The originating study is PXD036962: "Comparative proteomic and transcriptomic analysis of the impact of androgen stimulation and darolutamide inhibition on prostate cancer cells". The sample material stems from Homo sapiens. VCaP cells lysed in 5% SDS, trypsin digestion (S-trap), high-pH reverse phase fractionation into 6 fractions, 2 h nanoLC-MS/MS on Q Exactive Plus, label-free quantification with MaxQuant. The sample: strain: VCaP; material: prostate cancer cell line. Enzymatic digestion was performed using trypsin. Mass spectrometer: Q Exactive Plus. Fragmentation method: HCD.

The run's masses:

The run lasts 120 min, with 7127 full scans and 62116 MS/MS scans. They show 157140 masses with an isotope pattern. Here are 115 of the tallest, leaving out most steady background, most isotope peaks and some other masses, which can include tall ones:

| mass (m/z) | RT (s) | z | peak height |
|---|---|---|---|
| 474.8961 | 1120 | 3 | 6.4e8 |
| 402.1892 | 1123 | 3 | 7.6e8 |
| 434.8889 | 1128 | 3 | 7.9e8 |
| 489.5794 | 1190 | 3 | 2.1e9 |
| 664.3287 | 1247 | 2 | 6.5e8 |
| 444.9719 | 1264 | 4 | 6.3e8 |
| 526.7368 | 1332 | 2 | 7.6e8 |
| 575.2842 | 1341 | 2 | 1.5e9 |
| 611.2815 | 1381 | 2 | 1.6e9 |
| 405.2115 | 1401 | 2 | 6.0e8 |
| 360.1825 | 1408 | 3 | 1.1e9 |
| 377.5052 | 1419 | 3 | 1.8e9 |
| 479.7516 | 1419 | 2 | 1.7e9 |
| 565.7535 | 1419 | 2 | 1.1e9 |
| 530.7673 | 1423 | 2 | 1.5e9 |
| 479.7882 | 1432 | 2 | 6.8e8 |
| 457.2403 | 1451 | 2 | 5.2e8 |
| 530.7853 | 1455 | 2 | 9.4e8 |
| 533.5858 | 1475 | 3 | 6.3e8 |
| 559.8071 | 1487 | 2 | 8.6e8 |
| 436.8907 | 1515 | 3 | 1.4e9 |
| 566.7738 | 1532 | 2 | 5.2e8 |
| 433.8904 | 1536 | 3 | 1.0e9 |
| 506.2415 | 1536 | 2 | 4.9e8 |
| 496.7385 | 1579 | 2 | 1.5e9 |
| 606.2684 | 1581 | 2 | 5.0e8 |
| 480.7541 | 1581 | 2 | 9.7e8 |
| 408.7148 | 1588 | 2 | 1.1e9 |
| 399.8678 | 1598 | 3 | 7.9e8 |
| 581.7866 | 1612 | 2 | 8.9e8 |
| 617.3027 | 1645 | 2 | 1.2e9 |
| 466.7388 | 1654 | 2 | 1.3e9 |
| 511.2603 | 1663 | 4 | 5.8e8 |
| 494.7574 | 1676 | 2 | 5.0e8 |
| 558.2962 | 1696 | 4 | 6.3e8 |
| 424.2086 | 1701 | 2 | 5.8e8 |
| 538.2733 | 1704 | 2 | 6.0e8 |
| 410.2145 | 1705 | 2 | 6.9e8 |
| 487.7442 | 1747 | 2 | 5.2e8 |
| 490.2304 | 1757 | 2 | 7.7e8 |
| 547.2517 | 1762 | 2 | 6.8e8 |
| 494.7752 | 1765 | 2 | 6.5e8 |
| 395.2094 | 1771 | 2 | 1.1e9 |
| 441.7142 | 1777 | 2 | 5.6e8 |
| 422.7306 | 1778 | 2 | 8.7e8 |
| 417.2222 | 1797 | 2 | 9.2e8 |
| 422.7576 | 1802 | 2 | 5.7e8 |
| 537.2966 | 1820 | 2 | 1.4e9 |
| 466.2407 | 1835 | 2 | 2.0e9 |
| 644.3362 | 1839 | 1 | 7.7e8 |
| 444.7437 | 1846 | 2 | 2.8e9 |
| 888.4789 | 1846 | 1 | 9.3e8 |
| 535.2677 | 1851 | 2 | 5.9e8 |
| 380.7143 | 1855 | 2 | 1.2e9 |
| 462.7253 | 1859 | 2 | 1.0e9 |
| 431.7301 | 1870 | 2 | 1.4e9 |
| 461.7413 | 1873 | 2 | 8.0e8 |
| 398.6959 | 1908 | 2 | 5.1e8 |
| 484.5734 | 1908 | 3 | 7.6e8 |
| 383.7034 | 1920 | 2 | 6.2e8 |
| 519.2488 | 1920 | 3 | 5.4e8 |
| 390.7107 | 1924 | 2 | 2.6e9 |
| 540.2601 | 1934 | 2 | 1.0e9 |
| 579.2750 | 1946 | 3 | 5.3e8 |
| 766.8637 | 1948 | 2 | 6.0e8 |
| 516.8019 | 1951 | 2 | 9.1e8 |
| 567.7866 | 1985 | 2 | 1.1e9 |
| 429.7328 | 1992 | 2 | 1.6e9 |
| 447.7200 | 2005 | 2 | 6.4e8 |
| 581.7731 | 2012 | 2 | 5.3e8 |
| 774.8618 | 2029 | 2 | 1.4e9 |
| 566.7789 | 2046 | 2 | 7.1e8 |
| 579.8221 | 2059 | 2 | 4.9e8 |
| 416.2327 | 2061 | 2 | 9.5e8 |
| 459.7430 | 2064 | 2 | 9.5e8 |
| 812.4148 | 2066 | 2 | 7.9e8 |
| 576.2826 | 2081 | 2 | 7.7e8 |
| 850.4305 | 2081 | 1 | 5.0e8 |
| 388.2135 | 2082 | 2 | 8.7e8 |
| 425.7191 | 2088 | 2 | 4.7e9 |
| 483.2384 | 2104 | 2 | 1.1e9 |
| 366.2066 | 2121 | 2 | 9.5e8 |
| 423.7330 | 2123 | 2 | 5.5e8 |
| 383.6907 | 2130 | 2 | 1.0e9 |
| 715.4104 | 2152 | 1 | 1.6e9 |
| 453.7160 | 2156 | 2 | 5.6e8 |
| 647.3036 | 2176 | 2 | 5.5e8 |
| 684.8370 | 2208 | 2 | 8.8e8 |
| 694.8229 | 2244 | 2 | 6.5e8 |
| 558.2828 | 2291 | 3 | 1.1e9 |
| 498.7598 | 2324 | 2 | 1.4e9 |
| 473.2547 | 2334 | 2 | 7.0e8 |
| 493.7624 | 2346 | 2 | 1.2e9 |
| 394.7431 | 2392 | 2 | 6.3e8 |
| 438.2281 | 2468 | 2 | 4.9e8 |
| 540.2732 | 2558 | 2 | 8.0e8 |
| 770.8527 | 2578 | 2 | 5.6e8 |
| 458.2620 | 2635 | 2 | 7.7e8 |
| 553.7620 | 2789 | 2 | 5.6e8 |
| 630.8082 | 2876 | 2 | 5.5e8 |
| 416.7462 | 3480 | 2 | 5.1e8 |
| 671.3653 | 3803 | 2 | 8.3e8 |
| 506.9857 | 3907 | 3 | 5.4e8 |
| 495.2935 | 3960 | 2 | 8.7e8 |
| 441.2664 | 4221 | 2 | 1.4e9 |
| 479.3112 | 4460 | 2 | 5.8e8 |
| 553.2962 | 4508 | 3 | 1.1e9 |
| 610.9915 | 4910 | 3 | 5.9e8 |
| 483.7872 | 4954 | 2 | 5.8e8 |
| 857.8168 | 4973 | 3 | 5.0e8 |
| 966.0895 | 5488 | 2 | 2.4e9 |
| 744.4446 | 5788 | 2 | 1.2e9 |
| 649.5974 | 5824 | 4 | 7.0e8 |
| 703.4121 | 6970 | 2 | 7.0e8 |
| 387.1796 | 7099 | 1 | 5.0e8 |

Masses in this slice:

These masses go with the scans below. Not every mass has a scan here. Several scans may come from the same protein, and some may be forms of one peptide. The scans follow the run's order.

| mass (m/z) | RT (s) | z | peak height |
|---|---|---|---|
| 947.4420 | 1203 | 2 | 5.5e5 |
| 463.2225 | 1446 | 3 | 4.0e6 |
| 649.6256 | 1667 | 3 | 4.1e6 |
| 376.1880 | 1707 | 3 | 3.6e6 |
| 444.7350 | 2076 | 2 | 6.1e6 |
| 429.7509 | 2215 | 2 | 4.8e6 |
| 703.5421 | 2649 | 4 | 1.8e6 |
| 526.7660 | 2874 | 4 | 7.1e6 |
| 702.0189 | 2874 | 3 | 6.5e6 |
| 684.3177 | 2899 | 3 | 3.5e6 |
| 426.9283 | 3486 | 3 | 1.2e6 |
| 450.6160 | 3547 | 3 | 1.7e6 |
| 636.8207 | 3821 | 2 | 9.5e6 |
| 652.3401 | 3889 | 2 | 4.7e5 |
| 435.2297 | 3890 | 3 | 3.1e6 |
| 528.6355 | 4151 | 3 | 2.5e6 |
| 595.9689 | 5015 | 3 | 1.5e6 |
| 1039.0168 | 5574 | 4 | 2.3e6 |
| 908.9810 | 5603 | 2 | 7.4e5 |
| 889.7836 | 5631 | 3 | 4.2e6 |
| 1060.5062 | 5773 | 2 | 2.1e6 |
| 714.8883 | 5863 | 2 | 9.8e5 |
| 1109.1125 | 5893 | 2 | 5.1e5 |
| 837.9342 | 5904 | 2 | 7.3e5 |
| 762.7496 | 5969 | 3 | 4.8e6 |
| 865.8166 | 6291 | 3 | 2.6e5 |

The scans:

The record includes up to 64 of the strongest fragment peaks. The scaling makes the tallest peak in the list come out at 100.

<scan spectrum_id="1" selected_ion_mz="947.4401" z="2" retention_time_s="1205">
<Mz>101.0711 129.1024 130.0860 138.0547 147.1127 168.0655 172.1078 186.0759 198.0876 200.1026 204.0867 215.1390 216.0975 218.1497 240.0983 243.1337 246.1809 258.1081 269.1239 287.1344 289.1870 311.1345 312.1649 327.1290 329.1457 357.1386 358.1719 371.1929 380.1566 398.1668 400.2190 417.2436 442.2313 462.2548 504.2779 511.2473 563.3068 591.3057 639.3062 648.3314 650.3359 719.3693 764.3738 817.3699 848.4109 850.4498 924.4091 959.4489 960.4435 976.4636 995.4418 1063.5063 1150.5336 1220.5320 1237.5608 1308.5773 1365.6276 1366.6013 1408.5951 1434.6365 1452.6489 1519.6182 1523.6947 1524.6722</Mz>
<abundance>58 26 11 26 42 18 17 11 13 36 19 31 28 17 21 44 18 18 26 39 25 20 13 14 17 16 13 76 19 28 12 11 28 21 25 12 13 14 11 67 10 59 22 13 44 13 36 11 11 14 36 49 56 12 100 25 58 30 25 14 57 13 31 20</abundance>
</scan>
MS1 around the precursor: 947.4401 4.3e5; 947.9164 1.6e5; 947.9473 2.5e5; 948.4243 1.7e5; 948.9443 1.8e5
Annotation:
147.1127 y_1
218.1497 y_2
289.1870 y_3
417.2436 y_4
504.2779 y_5
591.3057 y_6
648.3314 y_7
719.3693 y_8
848.4109 y_9
976.4636 y_10
1063.5063 y_11
1150.5336 y_12
1237.5608 y_13
1365.6276 y_15
1452.6489 y_16
1523.6947 y_17
243.1337 b_2
371.1929 b_3
442.2313 b_4
129.1024 y_1-H2O
130.0860 y_1-NH3
400.2190 y_4-NH3
959.4489 y_10-NH3
1220.5320 y_13-NH3
1434.6365 y_16-H2O
817.3699 y_18-H2O 2+
511.2473 b_5-H2O
639.3062 b_7-H2O
215.1390 a_2
198.0876 internal SQ-H2O
216.0975 internal SQ
240.0983 internal EQ-H2O
258.1081 internal EQ
311.1345 internal EQA-H2O
329.1457 internal EQA
101.0711 imm. Q
Candidate: LEQASGASSSQEAGSSQAAK [99%]
From: tRNA-splicing endonuclease subunit Sen34 (TSEN34, Q9BSV6)
Probable co-eluting peptide: AAGSAQGNNQAC(cam)NSTSEVK (2+), giving b_3 200.1026, y_2 246.1809, b_4 287.1344, b_5 358.1719, y_4 462.2548, y_5 563.3068, y_6 650.3359, y_7 764.3738, y_8 924.4091, y_9 995.4418, b_16 1519.6182

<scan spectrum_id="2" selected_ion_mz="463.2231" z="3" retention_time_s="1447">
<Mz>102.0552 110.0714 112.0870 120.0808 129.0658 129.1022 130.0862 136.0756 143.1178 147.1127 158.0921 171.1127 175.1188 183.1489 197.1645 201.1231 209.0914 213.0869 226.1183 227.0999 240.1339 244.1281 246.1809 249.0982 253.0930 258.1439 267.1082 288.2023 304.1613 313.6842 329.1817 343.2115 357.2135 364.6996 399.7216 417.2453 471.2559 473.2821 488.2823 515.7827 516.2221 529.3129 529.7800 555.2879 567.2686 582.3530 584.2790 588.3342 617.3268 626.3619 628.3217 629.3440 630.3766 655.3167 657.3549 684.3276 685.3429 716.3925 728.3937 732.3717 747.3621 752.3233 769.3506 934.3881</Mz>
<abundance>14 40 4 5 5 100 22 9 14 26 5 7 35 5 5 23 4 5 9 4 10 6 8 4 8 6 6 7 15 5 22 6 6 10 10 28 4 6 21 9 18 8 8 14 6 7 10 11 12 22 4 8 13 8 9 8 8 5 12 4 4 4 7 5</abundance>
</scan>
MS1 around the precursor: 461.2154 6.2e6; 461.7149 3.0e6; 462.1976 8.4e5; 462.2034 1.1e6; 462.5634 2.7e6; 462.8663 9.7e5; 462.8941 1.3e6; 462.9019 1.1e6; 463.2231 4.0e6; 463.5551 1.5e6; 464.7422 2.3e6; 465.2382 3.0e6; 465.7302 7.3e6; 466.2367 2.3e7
Annotation:
147.1127 y_1
567.2686 y_4
934.3881 y_7
516.2221 y_8 2+
244.1281 b_2
357.2135 b_3
684.3276 b_6
129.1022 y_1-H2O
130.0862 y_1-NH3
258.1439 y_2-H2O
226.1183 b_2-H2O
227.0999 b_2-NH3
102.0552 imm. E
110.0714 imm. H
136.0756 imm. Y
Candidate: DKLPDDHYQEK [99%]
From: Myotubularin-related protein 13 (SBF2, Q86WG5)
Probable co-eluting peptide: NSRPEANEALER (3+), giving y_1 175.1188, y_2 304.1613, y_3 417.2453, y_4 488.2823, b_5 584.2790, y_5 617.3268, b_6 655.3167

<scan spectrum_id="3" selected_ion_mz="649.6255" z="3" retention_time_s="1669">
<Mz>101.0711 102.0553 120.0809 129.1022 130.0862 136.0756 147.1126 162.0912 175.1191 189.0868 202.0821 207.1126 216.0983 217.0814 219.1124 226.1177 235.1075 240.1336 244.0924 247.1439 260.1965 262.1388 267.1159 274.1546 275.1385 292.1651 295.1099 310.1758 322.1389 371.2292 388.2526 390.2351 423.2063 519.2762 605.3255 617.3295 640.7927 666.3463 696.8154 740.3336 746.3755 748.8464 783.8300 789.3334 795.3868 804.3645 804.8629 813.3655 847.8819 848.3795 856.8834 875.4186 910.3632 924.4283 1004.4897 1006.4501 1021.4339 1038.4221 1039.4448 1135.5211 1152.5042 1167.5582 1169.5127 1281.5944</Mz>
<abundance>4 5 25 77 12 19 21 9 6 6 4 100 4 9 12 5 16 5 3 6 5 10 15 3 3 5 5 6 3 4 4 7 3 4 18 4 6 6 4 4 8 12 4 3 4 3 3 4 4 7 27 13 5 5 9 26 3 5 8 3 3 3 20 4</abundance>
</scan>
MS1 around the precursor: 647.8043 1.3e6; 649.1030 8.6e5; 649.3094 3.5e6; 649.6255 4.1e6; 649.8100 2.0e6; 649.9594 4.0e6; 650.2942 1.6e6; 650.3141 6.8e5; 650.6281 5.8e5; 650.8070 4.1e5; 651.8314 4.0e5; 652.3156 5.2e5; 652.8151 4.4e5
Annotation:
147.1126 y_1
262.1388 y_2
390.2351 y_3
519.2762 y_4
666.3463 y_5
795.3868 y_6
924.4283 y_7
1167.5582 y_9
1281.5944 y_10
748.8464 y_12 2+
813.3655 y_13 2+
856.8834 y_14 2+
235.1075 b_2
322.1389 b_3
129.1022 y_1-H2O
130.0862 y_1-NH3
696.8154 y_11-NH3 2+
740.3336 y_12-NH3 2+
804.3645 y_13-H2O 2+
847.8819 y_14-H2O 2+
207.1126 a_2
189.0868 internal SE-CO
216.0983 internal SQ
217.0814 internal SE
101.0711 imm. Q
102.0553 imm. E
120.0809 imm. F
804.8629 y_13-H2O 2+ iso1
848.3795 y_14-H2O 2+ iso1
Candidate: SFSESQNKDEEFEKDK [99%]
From: Microtubule-associated protein 9 (MAP9, Q49MG5)

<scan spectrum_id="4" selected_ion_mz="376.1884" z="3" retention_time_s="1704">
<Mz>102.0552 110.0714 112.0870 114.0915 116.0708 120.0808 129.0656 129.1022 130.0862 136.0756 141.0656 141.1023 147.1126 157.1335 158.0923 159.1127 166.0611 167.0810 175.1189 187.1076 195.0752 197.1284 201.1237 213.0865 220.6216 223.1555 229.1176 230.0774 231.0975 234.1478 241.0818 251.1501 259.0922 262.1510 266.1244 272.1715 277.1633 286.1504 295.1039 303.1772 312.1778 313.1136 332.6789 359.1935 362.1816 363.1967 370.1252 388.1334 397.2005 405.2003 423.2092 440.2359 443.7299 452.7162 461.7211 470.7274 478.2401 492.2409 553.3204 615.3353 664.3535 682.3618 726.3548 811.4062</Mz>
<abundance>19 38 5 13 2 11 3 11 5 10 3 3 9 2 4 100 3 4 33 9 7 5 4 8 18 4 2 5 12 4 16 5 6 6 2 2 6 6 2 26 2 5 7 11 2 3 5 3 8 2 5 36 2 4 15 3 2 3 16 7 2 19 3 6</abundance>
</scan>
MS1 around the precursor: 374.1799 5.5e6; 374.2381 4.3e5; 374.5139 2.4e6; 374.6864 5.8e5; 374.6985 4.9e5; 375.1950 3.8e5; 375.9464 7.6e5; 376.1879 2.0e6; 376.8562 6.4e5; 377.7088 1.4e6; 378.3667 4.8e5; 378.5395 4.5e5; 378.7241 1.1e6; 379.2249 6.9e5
Annotation:
175.1189 y_1
303.1772 y_2
440.2359 y_3
220.6216 y_3 2+
553.3204 y_4
277.1633 y_4 2+
682.3618 y_5
811.4062 y_6
470.7274 y_7 2+
187.1076 b_2
158.0923 y_1-NH3
286.1504 y_2-NH3
423.2092 y_3-NH3
664.3535 y_5-H2O
332.6789 y_5-H2O 2+
397.2005 y_6-H2O 2+
461.7211 y_7-H2O 2+
159.1127 a_2
201.1237 internal VE-CO
223.1555 internal LH-CO
229.1176 internal VE
231.0975 internal EE-CO
241.0818 internal EE-H2O
251.1501 internal LH
259.0922 internal EE
266.1244 internal HQ
370.1252 internal EEE-H2O
388.1334 internal EEE
102.0552 imm. E
110.0714 imm. H
112.0870 imm. R-NH3
Candidate: SVEEELHQR [99%]
From: Mitogen-activated protein kinase kinase kinase kinase 3 (MAP4K3, Q8IVH8)

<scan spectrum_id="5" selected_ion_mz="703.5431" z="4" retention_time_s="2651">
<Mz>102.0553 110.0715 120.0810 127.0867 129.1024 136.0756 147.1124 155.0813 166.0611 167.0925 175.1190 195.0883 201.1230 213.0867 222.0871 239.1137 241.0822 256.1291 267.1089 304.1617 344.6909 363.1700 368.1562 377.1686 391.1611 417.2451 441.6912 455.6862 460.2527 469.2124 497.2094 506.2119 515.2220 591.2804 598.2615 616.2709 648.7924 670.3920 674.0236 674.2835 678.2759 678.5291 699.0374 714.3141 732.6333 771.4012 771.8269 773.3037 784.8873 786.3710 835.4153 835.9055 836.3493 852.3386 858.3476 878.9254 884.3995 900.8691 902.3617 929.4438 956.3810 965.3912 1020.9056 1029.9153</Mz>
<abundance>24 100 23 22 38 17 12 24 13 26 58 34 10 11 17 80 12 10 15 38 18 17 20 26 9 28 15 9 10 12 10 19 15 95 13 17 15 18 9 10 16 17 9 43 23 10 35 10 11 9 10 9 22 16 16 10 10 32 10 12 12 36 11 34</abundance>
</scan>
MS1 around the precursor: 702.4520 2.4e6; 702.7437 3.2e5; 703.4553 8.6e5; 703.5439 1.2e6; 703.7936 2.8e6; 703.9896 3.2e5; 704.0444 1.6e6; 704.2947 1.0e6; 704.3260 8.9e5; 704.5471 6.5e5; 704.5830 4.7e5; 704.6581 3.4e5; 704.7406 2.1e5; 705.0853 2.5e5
Annotation:
175.1190 y_1
304.1617 y_2
417.2451 y_3
344.6909 y_5 2+
591.2804 y_9 2+
648.7924 y_10 2+
714.3141 y_11 2+
771.8269 y_12 2+
836.3493 y_13 2+
900.8691 y_14 2+
965.3912 y_15 2+
1029.9153 y_16 2+
732.6333 y_17 3+
858.3476 y_20 3+
678.2759 y_21 4+
239.1137 b_2
368.1562 b_3
616.2709 b_5
377.1686 b_6 2+
441.6912 b_7 2+
506.2119 b_8 2+
786.3710 y_6-NH3
956.3810 y_15-H2O 2+
1020.9056 y_16-H2O 2+
598.2615 b_5-H2O
497.2094 b_8-H2O 2+
699.0374 prec-H2O 4+
267.1089 internal HE
515.2220 internal HETF
102.0553 imm. E
110.0715 imm. H
120.0810 imm. F
136.0756 imm. Y
678.5291 y_21 4+ iso1
Candidate: THETFHEEEEDMDSYQDRDLER [99%]
From: Kinesin-like protein KIF13B (KIF13B, Q9NQT8)

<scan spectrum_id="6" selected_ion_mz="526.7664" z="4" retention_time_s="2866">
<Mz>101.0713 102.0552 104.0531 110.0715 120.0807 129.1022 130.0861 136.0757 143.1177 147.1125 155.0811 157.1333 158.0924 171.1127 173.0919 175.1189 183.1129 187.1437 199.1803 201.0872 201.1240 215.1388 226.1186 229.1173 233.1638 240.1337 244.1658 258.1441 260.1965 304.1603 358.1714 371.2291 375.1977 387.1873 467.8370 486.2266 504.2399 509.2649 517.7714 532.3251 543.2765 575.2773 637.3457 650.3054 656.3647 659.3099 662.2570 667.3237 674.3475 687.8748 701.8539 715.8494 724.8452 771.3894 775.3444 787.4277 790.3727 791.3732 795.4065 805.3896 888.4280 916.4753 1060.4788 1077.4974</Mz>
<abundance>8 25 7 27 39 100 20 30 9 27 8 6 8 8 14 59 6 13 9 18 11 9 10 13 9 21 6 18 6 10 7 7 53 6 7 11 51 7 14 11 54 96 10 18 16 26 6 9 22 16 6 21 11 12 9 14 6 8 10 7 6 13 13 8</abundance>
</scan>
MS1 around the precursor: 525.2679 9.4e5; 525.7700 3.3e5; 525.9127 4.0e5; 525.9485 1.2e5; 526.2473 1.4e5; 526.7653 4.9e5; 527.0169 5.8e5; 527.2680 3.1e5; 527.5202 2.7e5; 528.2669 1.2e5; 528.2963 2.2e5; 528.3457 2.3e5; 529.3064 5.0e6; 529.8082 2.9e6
Annotation:
175.1189 y_1
304.1603 y_2
375.1977 y_3
504.2399 y_4
575.2773 y_5
674.3475 y_6
787.4277 y_7
916.4753 y_8
724.8452 y_13 2+
258.1441 b_2
387.1873 b_3
543.2765 b_5
656.3647 b_6
771.3894 b_7
1060.4788 b_10
659.3099 b_12 2+
715.8494 b_13 2+
158.0924 y_1-NH3
358.1714 y_3-NH3
486.2266 y_4-H2O
240.1337 b_2-H2O
650.3054 b_12-H2O 2+
143.1177 internal VA-CO
171.1127 internal VA
173.0919 internal AE-CO
201.0872 internal AE
201.1240 internal ID-CO
229.1173 internal ID
371.2291 internal KEI
102.0552 imm. E
Candidate: KEEGVIDSSDKEIVAEAER [99%]
From: Eukaryotic translation initiation factor 5 (EIF5, P55010)

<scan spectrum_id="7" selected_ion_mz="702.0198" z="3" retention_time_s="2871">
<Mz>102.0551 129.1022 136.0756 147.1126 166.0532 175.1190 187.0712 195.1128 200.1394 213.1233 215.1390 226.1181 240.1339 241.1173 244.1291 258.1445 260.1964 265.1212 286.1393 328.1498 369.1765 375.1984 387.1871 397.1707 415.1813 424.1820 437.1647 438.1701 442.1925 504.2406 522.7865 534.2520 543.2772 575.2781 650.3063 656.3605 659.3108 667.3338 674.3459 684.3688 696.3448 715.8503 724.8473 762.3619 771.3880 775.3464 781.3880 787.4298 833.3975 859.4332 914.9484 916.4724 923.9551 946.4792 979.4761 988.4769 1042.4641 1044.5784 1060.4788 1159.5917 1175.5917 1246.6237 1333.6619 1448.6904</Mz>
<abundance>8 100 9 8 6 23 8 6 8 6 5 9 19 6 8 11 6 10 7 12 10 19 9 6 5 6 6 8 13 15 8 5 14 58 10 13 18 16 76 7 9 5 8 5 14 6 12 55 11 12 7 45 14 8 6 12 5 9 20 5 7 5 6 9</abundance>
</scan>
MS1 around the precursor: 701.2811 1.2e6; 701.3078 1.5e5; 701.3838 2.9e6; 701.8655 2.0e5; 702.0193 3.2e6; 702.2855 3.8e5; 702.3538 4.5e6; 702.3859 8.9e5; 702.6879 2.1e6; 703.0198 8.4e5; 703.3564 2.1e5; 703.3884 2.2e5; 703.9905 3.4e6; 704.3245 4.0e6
Same neutral mass as scan 6, in a different charge state and at about the same time. Recurring here: that scan's y_1, y_3, y_4, y_5, y_6, y_7, y_8 and y_13 2+.
Annotation:
175.1190 y_1
375.1984 y_3
504.2406 y_4
575.2781 y_5
674.3459 y_6
787.4298 y_7
916.4724 y_8
522.7865 y_9 2+
1159.5917 y_10
1246.6237 y_11
1333.6619 y_12
667.3338 y_12 2+
1448.6904 y_13
724.8473 y_13 2+
781.3880 y_14 2+
859.4332 y_16 2+
923.9551 y_17 2+
988.4769 y_18 2+
258.1445 b_2
387.1871 b_3
543.2772 b_5
656.3605 b_6
771.3880 b_7
1060.4788 b_10
659.3108 b_12 2+
715.8503 b_13 2+
914.9484 y_17-H2O 2+
979.4761 y_18-H2O 2+
240.1339 b_2-H2O
241.1173 b_2-NH3
369.1765 b_3-H2O
1042.4641 b_10-H2O
650.3063 b_12-H2O 2+
696.3448 prec-NH3 3+
187.0712 internal EG
244.1291 internal DK
286.1393 internal EGV
415.1813 internal EEGV
102.0551 imm. E
Candidate: KEEGVIDSSDKEIVAEAER [99%]
From: Eukaryotic translation initiation factor 5 (EIF5, P55010)

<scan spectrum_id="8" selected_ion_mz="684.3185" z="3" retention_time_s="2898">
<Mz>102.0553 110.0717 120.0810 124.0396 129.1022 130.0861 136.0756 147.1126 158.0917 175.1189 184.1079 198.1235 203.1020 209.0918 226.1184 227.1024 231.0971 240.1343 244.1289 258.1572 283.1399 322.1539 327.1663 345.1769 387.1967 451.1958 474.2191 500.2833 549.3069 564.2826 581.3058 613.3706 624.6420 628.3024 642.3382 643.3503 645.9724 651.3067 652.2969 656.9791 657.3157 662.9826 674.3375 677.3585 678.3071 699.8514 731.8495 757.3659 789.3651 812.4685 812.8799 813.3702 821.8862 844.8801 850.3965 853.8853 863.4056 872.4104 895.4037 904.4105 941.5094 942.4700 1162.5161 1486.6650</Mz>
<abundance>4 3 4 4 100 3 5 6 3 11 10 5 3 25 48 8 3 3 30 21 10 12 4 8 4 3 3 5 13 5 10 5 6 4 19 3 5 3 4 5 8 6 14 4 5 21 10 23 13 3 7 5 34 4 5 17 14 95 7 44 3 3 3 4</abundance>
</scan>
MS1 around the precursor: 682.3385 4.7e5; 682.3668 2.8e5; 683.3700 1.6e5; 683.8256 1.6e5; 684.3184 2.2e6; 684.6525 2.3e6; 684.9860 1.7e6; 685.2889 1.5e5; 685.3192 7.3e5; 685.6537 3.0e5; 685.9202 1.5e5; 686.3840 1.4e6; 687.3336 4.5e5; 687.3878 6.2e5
Annotation:
175.1189 y_1
322.1539 y_2
451.1958 y_3
564.2826 y_4
677.3585 y_5
581.3058 y_9 2+
674.3375 y_11 2+
731.8495 y_12 2+
789.3651 y_13 2+
853.8853 y_14 2+
904.4105 y_15 2+
645.9724 y_16 3+
244.1289 b_2
345.1769 b_3
474.2191 b_4
158.0917 y_1-NH3
258.1572 y_2-CH4SO
387.1967 y_3-CH4SO
500.2833 y_4-CH4SO
613.3706 y_5-CH4SO
941.5094 y_8-CH4SO
549.3069 y_9-CH4SO 2+
642.3382 y_11-CH4SO 2+
699.8514 y_12-CH4SO 2+
757.3659 y_13-CH4SO 2+
821.8862 y_14-CH4SO 2+
844.8801 y_14-H2O 2+
872.4104 y_15-CH4SO 2+
895.4037 y_15-H2O 2+
226.1184 b_2-H2O
227.1024 b_2-NH3
327.1663 b_3-H2O
662.9826 prec-CH4SO 3+
678.3071 prec-H2O 3+
102.0553 imm. E
Candidate: DKTEDDADREAQLLEM(ox)R [99%]
From: Kinesin-like protein KIF13B (KIF13B, Q9NQT8)

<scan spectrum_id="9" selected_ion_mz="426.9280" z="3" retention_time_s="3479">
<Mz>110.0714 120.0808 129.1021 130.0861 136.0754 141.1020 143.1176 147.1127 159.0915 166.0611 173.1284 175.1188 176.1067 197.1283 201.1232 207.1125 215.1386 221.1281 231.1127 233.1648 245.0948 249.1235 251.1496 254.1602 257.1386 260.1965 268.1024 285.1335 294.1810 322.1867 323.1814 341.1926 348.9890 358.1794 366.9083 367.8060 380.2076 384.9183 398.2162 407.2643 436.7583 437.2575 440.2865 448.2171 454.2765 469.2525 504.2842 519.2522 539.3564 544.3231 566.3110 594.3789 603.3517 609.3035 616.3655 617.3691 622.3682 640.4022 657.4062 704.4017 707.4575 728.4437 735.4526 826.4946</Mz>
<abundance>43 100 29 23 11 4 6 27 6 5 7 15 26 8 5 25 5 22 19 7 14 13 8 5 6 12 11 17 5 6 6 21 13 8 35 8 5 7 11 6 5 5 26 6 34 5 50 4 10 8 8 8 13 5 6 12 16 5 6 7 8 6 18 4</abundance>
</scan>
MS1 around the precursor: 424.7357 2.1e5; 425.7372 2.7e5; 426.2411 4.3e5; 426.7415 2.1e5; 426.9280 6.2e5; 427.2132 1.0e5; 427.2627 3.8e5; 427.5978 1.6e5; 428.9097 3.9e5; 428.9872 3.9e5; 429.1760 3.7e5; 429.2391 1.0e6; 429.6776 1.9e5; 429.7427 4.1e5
Annotation:
147.1127 y_1
260.1965 y_2
407.2643 y_3
544.3231 y_4
657.4062 y_5
728.4437 y_6
254.1602 b_2
341.1926 b_3
454.2765 b_4
622.3682 b_6
735.4526 b_7
436.7583 b_8 2+
129.1021 y_1-H2O
130.0861 y_1-NH3
323.1814 b_3-H2O
707.4575 a_7
322.1867 internal ALH
398.2162 internal LHF
469.2525 internal ALHF
566.3110 internal PALHF
110.0714 imm. H
120.0808 imm. F
437.2575 b_8 2+ iso1
Candidate: RPSLPALHFIK [99%]
From: Isoform IB of Tyrosine-protein kinase ABL1 (ABL1, P00519-2)

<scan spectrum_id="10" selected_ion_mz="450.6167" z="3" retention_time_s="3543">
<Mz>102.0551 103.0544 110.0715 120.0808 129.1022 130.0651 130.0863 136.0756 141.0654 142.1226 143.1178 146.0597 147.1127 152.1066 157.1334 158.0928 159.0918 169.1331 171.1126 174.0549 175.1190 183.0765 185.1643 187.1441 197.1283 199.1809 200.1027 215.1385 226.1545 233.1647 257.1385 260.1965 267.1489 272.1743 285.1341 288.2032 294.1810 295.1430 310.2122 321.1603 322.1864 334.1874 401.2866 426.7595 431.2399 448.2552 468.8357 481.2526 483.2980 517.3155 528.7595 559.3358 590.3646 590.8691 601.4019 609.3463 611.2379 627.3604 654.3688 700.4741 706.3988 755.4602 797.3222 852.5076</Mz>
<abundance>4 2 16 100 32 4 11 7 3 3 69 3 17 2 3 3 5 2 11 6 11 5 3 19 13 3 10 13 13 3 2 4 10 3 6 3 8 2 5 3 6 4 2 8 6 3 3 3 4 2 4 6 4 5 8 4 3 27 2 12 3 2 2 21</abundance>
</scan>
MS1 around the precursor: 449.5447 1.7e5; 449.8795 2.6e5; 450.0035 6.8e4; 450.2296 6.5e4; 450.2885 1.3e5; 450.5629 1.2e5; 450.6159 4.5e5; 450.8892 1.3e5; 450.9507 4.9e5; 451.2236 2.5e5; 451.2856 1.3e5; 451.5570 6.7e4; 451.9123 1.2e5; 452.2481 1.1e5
Annotation:
147.1127 y_1
294.1810 y_2
431.2399 y_3
627.3604 y_5
755.4602 y_6
852.5076 y_7
426.7595 y_7 2+
483.2980 y_8 2+
590.3646 y_10 2+
171.1126 b_2
129.1022 y_1-H2O
130.0863 y_1-NH3
143.1178 a_2
169.1331 internal PV-CO
187.1441 internal LT-CO
197.1283 internal PV
215.1385 internal LT
226.1545 internal PK
257.1385 internal HF-CO
285.1341 internal HF
334.1874 internal PVH
481.2526 internal PVHF
559.3358 internal PKPVH
706.3988 internal PKPVHF
110.0715 imm. H
120.0808 imm. F
590.8691 y_10 2+ iso1
Candidate: GILTLPKPVHFK [99%]
From: Tandem C2 domains nuclear protein (TC2N, Q8N9U0)

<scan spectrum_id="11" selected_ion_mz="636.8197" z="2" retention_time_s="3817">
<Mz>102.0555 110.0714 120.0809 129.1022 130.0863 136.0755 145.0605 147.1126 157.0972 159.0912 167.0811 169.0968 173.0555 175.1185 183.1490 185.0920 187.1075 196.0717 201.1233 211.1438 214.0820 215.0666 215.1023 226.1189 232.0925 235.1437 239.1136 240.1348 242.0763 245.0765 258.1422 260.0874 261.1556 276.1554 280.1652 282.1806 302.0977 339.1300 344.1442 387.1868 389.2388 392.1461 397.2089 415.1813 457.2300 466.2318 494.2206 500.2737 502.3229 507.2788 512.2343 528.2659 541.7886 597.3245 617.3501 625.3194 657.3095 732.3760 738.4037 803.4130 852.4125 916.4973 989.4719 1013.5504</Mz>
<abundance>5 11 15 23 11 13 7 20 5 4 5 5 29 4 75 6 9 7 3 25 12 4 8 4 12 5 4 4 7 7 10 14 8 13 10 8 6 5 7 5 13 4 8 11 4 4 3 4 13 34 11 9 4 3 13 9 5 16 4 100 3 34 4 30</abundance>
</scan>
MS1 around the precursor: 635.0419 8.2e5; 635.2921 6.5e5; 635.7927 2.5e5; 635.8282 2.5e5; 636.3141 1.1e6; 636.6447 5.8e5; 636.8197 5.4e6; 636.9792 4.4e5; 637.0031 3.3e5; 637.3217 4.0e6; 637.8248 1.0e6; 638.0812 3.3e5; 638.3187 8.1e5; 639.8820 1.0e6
Annotation:
147.1126 y_1
276.1554 y_2
389.2388 y_3
502.3229 y_4
617.3501 y_5
732.3760 y_6
803.4130 y_7
916.4973 y_8
1013.5504 y_9
507.2788 y_9 2+
173.0555 b_2
260.0874 b_3
129.1022 y_1-H2O
130.0863 y_1-NH3
258.1422 y_2-H2O
541.7886 y_10-H2O 2+
242.0763 b_3-H2O
339.1300 b_4-H2O
145.0605 a_2
232.0925 a_3
157.0972 internal SP-CO
167.0811 internal SP-H2O
183.1490 internal PI-CO
185.0920 internal SP
211.1438 internal PI
282.1806 internal PIA
302.0977 internal ADD
344.1442 internal DDL
397.2089 internal PIAD
415.1813 internal IADD
457.2300 internal DDLL
512.2343 internal PIADD
625.3194 internal PIADDL
102.0555 imm. E
Candidate: DGSPIADDLLEK [99%]
From: Neurolysin, mitochondrial (NLN, Q9BYT8)

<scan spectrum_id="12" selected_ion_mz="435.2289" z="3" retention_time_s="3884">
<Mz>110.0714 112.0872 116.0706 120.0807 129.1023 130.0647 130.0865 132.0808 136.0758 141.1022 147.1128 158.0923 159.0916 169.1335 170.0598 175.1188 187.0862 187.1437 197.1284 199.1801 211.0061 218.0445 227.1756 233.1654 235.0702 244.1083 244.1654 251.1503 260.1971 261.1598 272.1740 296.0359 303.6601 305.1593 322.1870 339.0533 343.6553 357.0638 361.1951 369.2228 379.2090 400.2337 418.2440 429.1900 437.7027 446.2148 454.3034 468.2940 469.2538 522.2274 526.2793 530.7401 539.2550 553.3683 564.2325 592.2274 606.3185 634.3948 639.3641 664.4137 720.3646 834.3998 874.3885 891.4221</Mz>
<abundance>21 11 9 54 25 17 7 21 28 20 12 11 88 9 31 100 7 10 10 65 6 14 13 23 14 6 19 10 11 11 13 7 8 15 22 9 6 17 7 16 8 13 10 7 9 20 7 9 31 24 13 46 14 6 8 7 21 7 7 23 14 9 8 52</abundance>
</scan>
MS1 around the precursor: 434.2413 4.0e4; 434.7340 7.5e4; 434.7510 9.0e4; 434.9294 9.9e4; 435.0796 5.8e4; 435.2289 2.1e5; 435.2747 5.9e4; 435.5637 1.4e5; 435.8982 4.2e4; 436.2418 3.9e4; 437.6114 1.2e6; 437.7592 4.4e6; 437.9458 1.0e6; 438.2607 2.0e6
Annotation:
175.1188 y_1
322.1870 y_2
469.2538 y_3
606.3185 y_4
303.6601 y_4 2+
720.3646 y_5
834.3998 y_6
891.4221 y_7
446.2148 y_7 2+
539.2550 y_8 2+
227.1756 b_2
158.0923 y_1-NH3
305.1593 y_2-NH3
874.3885 y_7-NH3
437.7027 y_7-NH3 2+
530.7401 y_8-NH3 2+
199.1801 a_2
244.1083 internal WG
110.0714 imm. H
112.0872 imm. R-NH3
120.0807 imm. F
159.0916 imm. W
Candidate: ILWGNNHFFR [99%]
From: Kinesin-like protein KIF13B (KIF13B, Q9NQT8) (or a close relative)

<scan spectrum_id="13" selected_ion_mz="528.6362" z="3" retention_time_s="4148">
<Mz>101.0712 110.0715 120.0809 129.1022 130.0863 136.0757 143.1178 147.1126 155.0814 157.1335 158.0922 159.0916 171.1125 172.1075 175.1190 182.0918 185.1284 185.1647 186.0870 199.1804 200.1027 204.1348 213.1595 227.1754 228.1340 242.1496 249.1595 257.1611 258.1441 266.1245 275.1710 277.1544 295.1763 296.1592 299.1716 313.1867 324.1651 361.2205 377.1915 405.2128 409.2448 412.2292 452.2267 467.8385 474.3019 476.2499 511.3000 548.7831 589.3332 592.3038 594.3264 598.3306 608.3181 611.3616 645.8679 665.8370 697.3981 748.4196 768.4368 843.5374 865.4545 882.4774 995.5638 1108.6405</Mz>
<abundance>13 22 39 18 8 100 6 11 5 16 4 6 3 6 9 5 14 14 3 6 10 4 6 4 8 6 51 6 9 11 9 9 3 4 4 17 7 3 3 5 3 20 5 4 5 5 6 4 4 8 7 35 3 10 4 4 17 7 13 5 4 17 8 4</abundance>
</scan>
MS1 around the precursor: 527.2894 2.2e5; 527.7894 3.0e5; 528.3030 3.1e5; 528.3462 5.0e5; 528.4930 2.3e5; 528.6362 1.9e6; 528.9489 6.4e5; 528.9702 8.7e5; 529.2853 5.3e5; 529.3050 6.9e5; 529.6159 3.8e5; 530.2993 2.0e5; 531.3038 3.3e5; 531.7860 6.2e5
Annotation:
147.1126 y_1
275.1710 y_2
412.2292 y_3
511.3000 y_4
598.3306 y_5
697.3981 y_6
768.4368 y_7
882.4774 y_8
995.5638 y_9
1108.6405 y_10
277.1544 b_2
405.2128 b_3
476.2499 b_4
589.3332 b_5
129.1022 y_1-H2O
130.0863 y_1-NH3
257.1611 y_2-H2O
258.1441 y_2-NH3
865.4545 y_8-NH3
249.1595 a_2
143.1178 internal AV-CO
157.1335 internal AL-CO
158.0922 internal NA-CO
171.1125 internal AV
172.1075 internal QA-CO
185.1284 internal AL
186.0870 internal NA
199.1804 internal LL-CO
200.1027 internal QA
227.1754 internal LL
228.1340 internal LN
242.1496 internal LQ
266.1245 internal HQ
299.1716 internal LNA
313.1867 internal LQA
324.1651 internal SVH
452.2267 internal SVHQ
101.0712 imm. Q
110.0715 imm. H
136.0757 imm. Y
Candidate: YLQALLNAVSVHQK [99%]
From: Myotubularin-related protein 13 (SBF2, Q86WG5)

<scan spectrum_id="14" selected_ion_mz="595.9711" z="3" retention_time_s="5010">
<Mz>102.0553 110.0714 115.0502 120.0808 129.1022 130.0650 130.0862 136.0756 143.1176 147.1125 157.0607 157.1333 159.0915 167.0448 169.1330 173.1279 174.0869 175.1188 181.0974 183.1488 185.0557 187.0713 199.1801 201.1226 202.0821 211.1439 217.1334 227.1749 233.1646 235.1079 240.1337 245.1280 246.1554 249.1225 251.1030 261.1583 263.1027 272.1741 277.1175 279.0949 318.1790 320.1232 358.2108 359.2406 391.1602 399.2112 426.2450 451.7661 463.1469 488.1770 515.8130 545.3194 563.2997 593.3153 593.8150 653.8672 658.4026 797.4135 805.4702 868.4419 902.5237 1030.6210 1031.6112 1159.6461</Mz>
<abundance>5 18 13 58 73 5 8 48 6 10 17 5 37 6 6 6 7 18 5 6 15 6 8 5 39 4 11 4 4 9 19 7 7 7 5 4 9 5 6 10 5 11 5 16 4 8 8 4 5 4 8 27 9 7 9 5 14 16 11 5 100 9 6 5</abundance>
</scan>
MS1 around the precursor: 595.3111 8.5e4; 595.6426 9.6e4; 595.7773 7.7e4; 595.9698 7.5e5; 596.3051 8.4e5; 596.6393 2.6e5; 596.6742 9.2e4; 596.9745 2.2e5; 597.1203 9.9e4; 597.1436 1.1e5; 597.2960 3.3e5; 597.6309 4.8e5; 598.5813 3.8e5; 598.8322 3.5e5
Annotation:
175.1188 y_1
272.1741 y_2
426.2450 y_4
563.2997 y_5
797.4135 y_7
399.2112 y_7 2+
868.4419 y_8
593.3153 y_11 2+
187.0713 b_2
488.1770 b_4
318.1790 internal GLF
110.0714 imm. H
120.0808 imm. F
159.0915 imm. W
593.8150 y_11 2+ iso1
Candidate: (fo)-SADWLGLFAPHHGPPR [35%]
From: Acyl-coenzyme A diphosphatase NUDT19 (NUDT19, A8MXV4), if the peptide is right

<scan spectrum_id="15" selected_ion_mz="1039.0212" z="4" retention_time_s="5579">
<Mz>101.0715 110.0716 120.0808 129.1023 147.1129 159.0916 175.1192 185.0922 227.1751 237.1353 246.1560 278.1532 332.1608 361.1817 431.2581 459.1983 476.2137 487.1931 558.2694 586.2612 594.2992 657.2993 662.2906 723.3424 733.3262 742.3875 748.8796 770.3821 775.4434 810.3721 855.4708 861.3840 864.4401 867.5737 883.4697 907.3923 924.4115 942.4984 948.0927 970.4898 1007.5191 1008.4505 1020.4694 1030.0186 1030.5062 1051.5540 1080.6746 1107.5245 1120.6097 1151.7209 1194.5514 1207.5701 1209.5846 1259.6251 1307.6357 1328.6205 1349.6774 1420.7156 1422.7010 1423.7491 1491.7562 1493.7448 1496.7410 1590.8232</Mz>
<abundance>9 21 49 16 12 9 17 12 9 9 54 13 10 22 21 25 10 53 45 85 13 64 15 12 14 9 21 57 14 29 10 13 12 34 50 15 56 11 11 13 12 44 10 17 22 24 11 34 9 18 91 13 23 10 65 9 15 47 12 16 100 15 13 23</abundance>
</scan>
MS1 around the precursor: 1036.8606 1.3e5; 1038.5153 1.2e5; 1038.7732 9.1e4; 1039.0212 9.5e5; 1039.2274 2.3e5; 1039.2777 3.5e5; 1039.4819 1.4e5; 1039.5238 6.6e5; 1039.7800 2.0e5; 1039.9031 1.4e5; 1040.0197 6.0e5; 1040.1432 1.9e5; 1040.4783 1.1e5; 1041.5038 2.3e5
Annotation:
175.1192 y_1
246.1560 y_2
594.2992 y_5
723.3424 y_6
810.3721 y_7
924.4115 y_8
1209.5846 y_11
775.4434 b_8
1007.5191 b_10
1120.6097 b_11
1349.6774 b_13
1496.7410 b_14
748.8796 b_14 2+
1030.0186 b_19 2+
1422.7010 b_27 2+
907.3923 y_8-NH3
1020.4694 y_9-NH3
1107.5245 y_21-NH3 2+
332.1608 internal VTM
101.0715 imm. Q
110.0716 imm. H
120.0808 imm. F
Candidate: AALPSHVVTMLDNFPTNLHPMSQLSAAVTALNSESNFAR via the M+1 peak [75%]; AALPSHVVTMLDNFPTN(deam)LHPMSQLSAAVTALNSESNFAR [5%]
From: Citrate synthase, mitochondrial (CS, O75390)

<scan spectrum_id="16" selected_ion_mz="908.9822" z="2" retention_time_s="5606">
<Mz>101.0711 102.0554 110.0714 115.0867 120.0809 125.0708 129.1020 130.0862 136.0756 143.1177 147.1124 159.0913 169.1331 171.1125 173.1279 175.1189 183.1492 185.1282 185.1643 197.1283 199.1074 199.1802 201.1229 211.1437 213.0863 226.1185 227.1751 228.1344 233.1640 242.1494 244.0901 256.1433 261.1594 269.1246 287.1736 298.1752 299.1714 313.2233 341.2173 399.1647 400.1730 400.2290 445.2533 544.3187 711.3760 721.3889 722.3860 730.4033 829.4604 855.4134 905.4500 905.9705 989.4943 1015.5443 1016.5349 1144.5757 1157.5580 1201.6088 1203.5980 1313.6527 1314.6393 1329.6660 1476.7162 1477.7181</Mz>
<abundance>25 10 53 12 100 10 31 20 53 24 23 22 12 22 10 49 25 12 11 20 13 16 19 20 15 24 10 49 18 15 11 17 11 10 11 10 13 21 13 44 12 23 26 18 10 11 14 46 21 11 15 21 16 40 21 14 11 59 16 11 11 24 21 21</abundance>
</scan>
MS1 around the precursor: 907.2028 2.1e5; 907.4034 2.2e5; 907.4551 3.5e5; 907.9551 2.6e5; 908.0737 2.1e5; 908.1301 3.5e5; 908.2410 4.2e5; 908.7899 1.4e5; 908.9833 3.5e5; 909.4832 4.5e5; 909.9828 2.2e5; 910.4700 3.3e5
Annotation:
175.1189 y_1
445.2533 y_4
544.3187 y_5
730.4033 y_6
829.4604 y_7
1015.5443 y_8
1144.5757 y_9
1201.6088 y_10
1329.6660 y_11
1476.7162 y_12
171.1125 b_2
228.1344 b_3
341.2173 b_4
143.1177 a_2
313.2233 a_4
299.1714 internal VAQ
101.0711 imm. Q
102.0554 imm. E
120.0809 imm. F
159.0913 imm. W
1477.7181 y_12 iso1
Candidate: GLGLFQGEWVWVAQAR [99%]
From: Peroxisomal ATPase PEX6 (PEX6, Q13608)

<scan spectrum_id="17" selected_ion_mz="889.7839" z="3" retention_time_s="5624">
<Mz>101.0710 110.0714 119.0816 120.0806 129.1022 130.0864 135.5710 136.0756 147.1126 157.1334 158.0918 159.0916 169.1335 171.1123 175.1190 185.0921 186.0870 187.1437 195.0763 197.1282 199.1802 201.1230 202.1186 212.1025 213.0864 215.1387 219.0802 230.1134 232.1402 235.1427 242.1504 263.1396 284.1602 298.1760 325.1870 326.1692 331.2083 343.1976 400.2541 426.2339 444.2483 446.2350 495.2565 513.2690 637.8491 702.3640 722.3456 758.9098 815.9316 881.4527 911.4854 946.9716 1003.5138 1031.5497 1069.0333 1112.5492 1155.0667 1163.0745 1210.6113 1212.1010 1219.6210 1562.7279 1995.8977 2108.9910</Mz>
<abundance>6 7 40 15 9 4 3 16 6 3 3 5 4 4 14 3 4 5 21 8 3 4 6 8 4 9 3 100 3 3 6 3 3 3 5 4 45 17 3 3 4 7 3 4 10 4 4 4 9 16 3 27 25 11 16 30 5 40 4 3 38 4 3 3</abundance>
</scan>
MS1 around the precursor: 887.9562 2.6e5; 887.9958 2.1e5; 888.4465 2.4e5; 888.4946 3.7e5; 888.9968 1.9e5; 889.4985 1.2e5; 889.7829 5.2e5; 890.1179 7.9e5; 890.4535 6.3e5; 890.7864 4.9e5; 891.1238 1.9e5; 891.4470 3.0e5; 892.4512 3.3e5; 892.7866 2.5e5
Annotation:
175.1190 y_1
232.1402 y_2
331.2083 y_3
446.2350 y_4
722.3456 y_6
1031.5497 y_9
637.8491 y_11 2+
702.3640 y_12 2+
758.9098 y_13 2+
815.9316 y_14 2+
881.4527 y_15 2+
946.9716 y_16 2+
1003.5138 y_17 2+
1069.0333 y_18 2+
1112.5492 y_19 2+
1163.0745 y_20 2+
1219.6210 y_21 2+
230.1134 b_2
343.1976 b_3
444.2483 b_4
158.0918 y_1-NH3
1210.6113 y_21-H2O 2+
212.1025 b_2-H2O
213.0864 b_2-NH3
325.1870 b_3-H2O
326.1692 b_3-NH3
426.2339 b_4-H2O
513.2690 b_5-H2O
202.1186 a_2
169.1335 internal PV-CO
187.1437 internal LT-CO
197.1282 internal PV
215.1387 internal LT
219.0802 internal SM
242.1504 internal QL
101.0710 imm. Q
120.0806 imm. F
Candidate: TQLTSMLMMNLESRPVIFEDVGR [99%]
From: Mitochondrial-processing peptidase subunit alpha (PMPCA, Q10713)

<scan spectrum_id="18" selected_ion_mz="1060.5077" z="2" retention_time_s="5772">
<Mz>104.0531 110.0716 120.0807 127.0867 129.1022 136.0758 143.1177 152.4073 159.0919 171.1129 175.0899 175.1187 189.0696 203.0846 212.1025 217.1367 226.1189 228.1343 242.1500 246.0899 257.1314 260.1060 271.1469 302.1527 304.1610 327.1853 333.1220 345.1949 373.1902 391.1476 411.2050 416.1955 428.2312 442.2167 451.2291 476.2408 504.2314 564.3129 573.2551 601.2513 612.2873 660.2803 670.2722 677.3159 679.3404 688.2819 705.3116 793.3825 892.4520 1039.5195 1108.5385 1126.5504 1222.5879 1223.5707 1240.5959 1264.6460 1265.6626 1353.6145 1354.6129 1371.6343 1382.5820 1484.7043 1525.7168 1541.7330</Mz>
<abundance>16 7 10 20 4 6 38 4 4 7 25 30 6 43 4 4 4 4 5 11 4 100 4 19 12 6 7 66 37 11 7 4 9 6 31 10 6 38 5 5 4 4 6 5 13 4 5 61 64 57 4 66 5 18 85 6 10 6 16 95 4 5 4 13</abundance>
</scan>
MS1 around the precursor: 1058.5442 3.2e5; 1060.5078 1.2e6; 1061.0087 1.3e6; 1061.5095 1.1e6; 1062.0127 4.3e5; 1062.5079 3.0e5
Annotation:
175.1187 y_1
304.1610 y_2
451.2291 y_3
564.3129 y_4
679.3404 y_5
104.0531 imm. M
120.0807 imm. F
Candidate: LSRFDIEM(ox)SMRGDIFER via the M+2 peak [50%]; LSRFDIEMSM(ox)RGDIFER via the M+2 peak [30%]
From: Neurolysin, mitochondrial (NLN, Q9BYT8), if the peptide is right

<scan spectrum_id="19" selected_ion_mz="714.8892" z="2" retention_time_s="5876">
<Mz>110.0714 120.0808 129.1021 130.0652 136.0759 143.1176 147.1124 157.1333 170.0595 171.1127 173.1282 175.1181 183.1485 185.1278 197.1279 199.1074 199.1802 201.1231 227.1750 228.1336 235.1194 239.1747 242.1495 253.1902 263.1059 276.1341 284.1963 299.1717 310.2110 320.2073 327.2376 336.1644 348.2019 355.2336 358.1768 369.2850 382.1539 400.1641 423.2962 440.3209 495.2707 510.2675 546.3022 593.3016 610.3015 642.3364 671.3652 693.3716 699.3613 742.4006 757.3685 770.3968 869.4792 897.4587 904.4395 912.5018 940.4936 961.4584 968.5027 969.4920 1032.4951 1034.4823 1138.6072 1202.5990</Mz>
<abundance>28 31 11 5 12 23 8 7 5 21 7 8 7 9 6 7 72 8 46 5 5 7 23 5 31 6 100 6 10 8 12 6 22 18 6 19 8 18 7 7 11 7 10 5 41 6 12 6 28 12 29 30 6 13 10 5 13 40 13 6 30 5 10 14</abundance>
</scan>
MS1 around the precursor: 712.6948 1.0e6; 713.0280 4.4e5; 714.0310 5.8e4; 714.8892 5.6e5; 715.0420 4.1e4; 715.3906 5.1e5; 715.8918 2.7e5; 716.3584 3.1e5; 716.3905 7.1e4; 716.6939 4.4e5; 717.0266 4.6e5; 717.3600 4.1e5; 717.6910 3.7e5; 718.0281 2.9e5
Annotation:
263.1059 y_2
400.1641 y_3
610.3015 y_5
757.3685 y_6
904.4395 y_7
961.4584 y_8
1032.4951 y_9
1202.5990 y_11
227.1750 b_2
284.1963 b_3
199.1074 y_2-CH4SO
336.1644 y_3-CH4SO
382.1539 y_3-H2O
546.3022 y_5-CH4SO
693.3716 y_6-CH4SO
897.4587 y_8-CH4SO
968.5027 y_9-CH4SO
1138.6072 y_11-CH4SO
199.1802 a_2
143.1176 internal LG-CO
157.1333 internal LA-CO
171.1127 internal LG
185.1278 internal LA
235.1194 internal HP
242.1495 internal GLA
276.1341 internal AGF
299.1717 internal GLAG
348.2019 internal PLH
355.2336 internal LGLA
495.2707 internal FPLH
110.0714 imm. H
120.0808 imm. F
Candidate: LLGLAGFFPLHPM(ox) [98%]
From: Small ribosomal subunit protein bS16m (MRPS16, Q9Y3D3)

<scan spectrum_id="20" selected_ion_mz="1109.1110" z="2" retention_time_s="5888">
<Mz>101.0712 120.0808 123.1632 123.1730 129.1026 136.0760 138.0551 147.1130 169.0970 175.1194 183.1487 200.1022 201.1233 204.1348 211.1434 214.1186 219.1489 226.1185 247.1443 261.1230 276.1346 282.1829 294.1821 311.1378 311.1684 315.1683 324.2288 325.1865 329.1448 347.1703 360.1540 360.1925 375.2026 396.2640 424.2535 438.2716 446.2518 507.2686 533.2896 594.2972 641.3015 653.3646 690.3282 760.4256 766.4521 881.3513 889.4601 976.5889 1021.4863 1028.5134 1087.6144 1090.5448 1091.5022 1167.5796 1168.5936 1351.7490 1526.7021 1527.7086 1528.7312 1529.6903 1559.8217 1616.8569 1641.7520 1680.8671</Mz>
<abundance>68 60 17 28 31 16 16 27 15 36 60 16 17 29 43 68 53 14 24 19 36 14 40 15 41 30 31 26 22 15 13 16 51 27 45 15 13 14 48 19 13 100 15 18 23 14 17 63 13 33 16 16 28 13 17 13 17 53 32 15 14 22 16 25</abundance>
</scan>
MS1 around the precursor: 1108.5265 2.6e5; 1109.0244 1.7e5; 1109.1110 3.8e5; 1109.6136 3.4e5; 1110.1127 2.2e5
Annotation:
147.1130 y_1
294.1821 y_2
653.3646 y_5
766.4521 y_6
976.5889 y_8
1680.8671 y_14
214.1186 b_2
311.1684 b_3
424.2535 b_4
129.1026 y_1-H2O
1087.6144 y_9-NH3
324.2288 internal PIL
325.1865 internal NPI
360.1925 internal PYV
438.2716 internal NPIL
101.0712 imm. Q
120.0808 imm. F
136.0760 imm. Y
Candidate: VNPILGPQM(ox)FQPILPYVFK [99%]
From: Importin-11 (IPO11, Q9UI26)

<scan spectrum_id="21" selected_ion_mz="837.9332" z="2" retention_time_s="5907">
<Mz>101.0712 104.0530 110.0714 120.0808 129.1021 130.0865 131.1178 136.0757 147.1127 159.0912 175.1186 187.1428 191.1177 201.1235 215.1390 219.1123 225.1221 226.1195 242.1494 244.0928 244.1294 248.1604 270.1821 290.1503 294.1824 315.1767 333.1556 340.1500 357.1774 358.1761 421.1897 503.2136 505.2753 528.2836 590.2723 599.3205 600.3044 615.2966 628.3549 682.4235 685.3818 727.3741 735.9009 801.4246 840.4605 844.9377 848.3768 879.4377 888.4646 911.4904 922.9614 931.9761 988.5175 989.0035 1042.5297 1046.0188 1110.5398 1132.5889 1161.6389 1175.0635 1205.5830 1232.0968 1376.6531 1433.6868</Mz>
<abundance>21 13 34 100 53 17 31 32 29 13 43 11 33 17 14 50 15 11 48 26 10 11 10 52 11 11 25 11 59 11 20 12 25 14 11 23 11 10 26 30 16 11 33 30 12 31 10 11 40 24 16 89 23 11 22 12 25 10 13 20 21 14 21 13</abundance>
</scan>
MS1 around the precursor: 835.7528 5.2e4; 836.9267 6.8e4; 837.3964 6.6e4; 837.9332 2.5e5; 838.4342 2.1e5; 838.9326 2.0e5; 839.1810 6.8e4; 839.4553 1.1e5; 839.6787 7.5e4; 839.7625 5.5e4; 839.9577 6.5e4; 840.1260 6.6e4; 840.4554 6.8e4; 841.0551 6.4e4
Annotation:
147.1127 y_1
294.1824 y_2
528.2836 y_4
599.3205 y_5
727.3741 y_6
840.4605 y_7
911.4904 y_8
1042.5297 y_9
1205.5830 y_10
1433.6868 y_12
242.1494 b_2
357.1774 b_3
129.1021 y_1-H2O
130.0865 y_1-NH3
225.1221 b_2-NH3
340.1500 b_3-NH3
101.0712 imm. Q
104.0530 imm. M
120.0808 imm. F
136.0757 imm. Y
Candidate: LQDLYMALQAFSFK [99%]
From: ATP-dependent RNA helicase DHX29 (DHX29, Q7Z478)

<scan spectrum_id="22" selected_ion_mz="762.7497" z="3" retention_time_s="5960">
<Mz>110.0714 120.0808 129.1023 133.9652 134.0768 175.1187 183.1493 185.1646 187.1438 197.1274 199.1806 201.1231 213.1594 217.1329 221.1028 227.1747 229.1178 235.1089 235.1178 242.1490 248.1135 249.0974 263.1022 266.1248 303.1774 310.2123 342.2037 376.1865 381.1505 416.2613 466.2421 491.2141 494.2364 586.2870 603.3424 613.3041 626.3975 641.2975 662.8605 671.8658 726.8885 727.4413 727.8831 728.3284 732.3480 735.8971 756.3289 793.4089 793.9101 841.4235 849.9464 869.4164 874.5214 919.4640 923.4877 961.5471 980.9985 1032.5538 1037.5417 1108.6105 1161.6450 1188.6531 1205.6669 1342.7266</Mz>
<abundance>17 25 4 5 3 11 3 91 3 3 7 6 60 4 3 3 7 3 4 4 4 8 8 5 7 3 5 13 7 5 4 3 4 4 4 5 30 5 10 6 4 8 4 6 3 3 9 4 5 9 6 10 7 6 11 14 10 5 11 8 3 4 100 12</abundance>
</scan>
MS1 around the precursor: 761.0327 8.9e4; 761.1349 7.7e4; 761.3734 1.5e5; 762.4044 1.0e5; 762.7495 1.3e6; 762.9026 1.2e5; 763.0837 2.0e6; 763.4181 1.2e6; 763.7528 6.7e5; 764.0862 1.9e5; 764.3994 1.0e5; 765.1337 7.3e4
Annotation:
175.1187 y_1
303.1774 y_2
416.2613 y_3
626.3975 y_5
727.4413 y_6
874.5214 y_7
961.5471 y_8
1108.6105 y_9
1205.6669 y_10
603.3424 y_10 2+
1342.7266 y_11
671.8658 y_11 2+
735.8971 y_12 2+
793.4089 y_13 2+
849.9464 y_14 2+
923.4877 y_15 2+
980.9985 y_16 2+
1037.5417 y_17 2+
213.1594 b_2
662.8605 y_11-H2O 2+
726.8885 y_12-H2O 2+
185.1646 a_2
199.1806 internal LL-CO
201.1231 internal LD-CO
227.1747 internal LL
229.1178 internal LD
235.1089 internal FS
235.1178 internal HP
242.1490 internal IQ
263.1022 internal DF
266.1248 internal QH
342.2037 internal LLD
376.1865 internal LDF
381.1505 internal DQH
491.2141 internal DFLD
494.2364 internal LDQH
110.0714 imm. H
120.0808 imm. F
793.9101 y_13 2+ iso1
Candidate: VLLDFLDQHPFSFTPLIQR [99%]
From: Importin-11 (IPO11, Q9UI26)

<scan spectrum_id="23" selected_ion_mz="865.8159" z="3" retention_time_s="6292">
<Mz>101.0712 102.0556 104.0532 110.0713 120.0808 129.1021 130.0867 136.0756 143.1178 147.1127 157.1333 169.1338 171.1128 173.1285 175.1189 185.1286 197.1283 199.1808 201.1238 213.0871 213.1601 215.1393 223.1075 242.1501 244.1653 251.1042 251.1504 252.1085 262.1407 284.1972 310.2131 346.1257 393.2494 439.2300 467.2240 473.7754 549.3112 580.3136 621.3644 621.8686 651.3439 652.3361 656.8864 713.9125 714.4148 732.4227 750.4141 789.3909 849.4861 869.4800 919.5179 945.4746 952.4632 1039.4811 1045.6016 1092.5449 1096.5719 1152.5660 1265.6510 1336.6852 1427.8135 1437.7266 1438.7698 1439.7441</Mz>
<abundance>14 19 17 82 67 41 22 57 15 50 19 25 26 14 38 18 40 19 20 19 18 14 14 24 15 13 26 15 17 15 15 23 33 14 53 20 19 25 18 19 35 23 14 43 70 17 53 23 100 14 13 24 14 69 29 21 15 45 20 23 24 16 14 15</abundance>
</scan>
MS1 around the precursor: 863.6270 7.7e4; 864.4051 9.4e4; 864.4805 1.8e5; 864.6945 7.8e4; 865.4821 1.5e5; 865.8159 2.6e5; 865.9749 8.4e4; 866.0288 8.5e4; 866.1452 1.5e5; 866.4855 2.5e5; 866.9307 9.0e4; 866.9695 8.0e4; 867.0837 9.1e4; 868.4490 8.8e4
Annotation:
147.1127 y_1
262.1407 y_2
652.3361 y_5
789.3909 y_6
952.4632 y_7
1039.4811 y_8
1152.5660 y_9
1265.6510 y_10
1336.6852 y_11
1437.7266 y_12
467.2240 b_4
580.3136 b_5
651.3439 b_6
750.4141 b_7
849.4861 b_8
473.7754 b_9 2+
1045.6016 b_10
129.1021 y_1-H2O
130.0867 y_1-NH3
621.3644 b_12-H2O 2+
656.8864 b_13-H2O 2+
439.2300 a_4
143.1178 internal AV-CO
157.1333 internal LA-CO
169.1338 internal VP-CO
171.1128 internal AV
173.1285 internal IS-CO
185.1286 internal LA
197.1283 internal VP
201.1238 internal IS
213.1601 internal VL
215.1393 internal LT
223.1075 internal SY-CO
251.1042 internal SY
251.1504 internal LH
252.1085 internal HN
284.1972 internal LAV
310.2131 internal PVL
110.0713 imm. H
136.0756 imm. Y
621.8686 b_12-H2O 2+ iso1
Candidate: TDLHLAVVPVLTALISYHNYLDK [99%]
From: Tuberin (TSC2, P49815)

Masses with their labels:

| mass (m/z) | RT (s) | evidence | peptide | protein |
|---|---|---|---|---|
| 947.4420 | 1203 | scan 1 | LEQASGASSSQEAGSSQAAK | TSEN34 |
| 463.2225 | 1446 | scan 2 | DKLPDDHYQEK | SBF2 |
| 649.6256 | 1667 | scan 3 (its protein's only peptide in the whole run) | SFSESQNKDEEFEKDK | MAP9 (rests on one peptide) |
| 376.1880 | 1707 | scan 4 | SVEEELHQR | MAP4K3 |
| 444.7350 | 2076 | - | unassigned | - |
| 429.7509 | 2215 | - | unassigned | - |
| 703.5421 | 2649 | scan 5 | THETFHEEEEDMDSYQDRDLER | KIF13B |
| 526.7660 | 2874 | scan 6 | KEEGVIDSSDKEIVAEAER | EIF5 |
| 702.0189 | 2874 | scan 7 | KEEGVIDSSDKEIVAEAER | EIF5 |
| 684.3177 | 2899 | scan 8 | DKTEDDADREAQLLEM(ox)R | KIF13B |
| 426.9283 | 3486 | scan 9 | RPSLPALHFIK | ABL1 |
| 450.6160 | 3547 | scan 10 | GILTLPKPVHFK | TC2N |
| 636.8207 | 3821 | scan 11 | DGSPIADDLLEK | NLN |
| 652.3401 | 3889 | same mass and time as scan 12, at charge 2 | ILWGNNHFFR | KIF13B (or a close relative) |
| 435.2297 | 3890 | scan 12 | ILWGNNHFFR | KIF13B (or a close relative) |
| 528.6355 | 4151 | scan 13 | YLQALLNAVSVHQK | SBF2 |
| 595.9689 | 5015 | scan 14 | (fo)-SADWLGLFAPHHGPPR (only a guess) | NUDT19, if the peptide is right |
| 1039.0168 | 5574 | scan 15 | AALPSHVVTMLDNFPTNLHPMSQLSAAVTALNSESNFAR via the M+1 peak (uncertain) | CS |
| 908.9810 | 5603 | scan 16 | GLGLFQGEWVWVAQAR | PEX6 |
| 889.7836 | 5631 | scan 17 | TQLTSMLMMNLESRPVIFEDVGR | PMPCA |
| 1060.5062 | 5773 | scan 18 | LSRFDIEM(ox)SMRGDIFER via the M+2 peak (uncertain) | NLN, if the peptide is right |
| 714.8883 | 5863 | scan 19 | LLGLAGFFPLHPM(ox) | MRPS16 |
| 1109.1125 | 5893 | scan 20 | VNPILGPQM(ox)FQPILPYVFK | IPO11 |
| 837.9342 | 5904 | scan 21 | LQDLYMALQAFSFK | DHX29 |
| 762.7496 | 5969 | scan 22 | VLLDFLDQHPFSFTPLIQR | IPO11 |
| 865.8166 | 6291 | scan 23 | TDLHLAVVPVLTALISYHNYLDK | TSC2 |

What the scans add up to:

- Scans 2 and 13: 2 peptides of Myotubularin-related protein 13 (SBF2, Q86WG5). These scans cover residues 701-711 and 1234-1247 of its 1849 residues.
- Scans 5, 8 and 12: 3 peptides of Kinesin-like protein KIF13B (KIF13B, Q9NQT8). These scans cover residues 532-541, 1069-1090 and 1118-1134 of its 1826 residues. 1 of the peptides could also come from a close relative.
- Scans 20 and 22: 2 peptides of Importin-11 (IPO11, Q9UI26). These scans cover residues 276-294 and 758-776 of its 975 residues.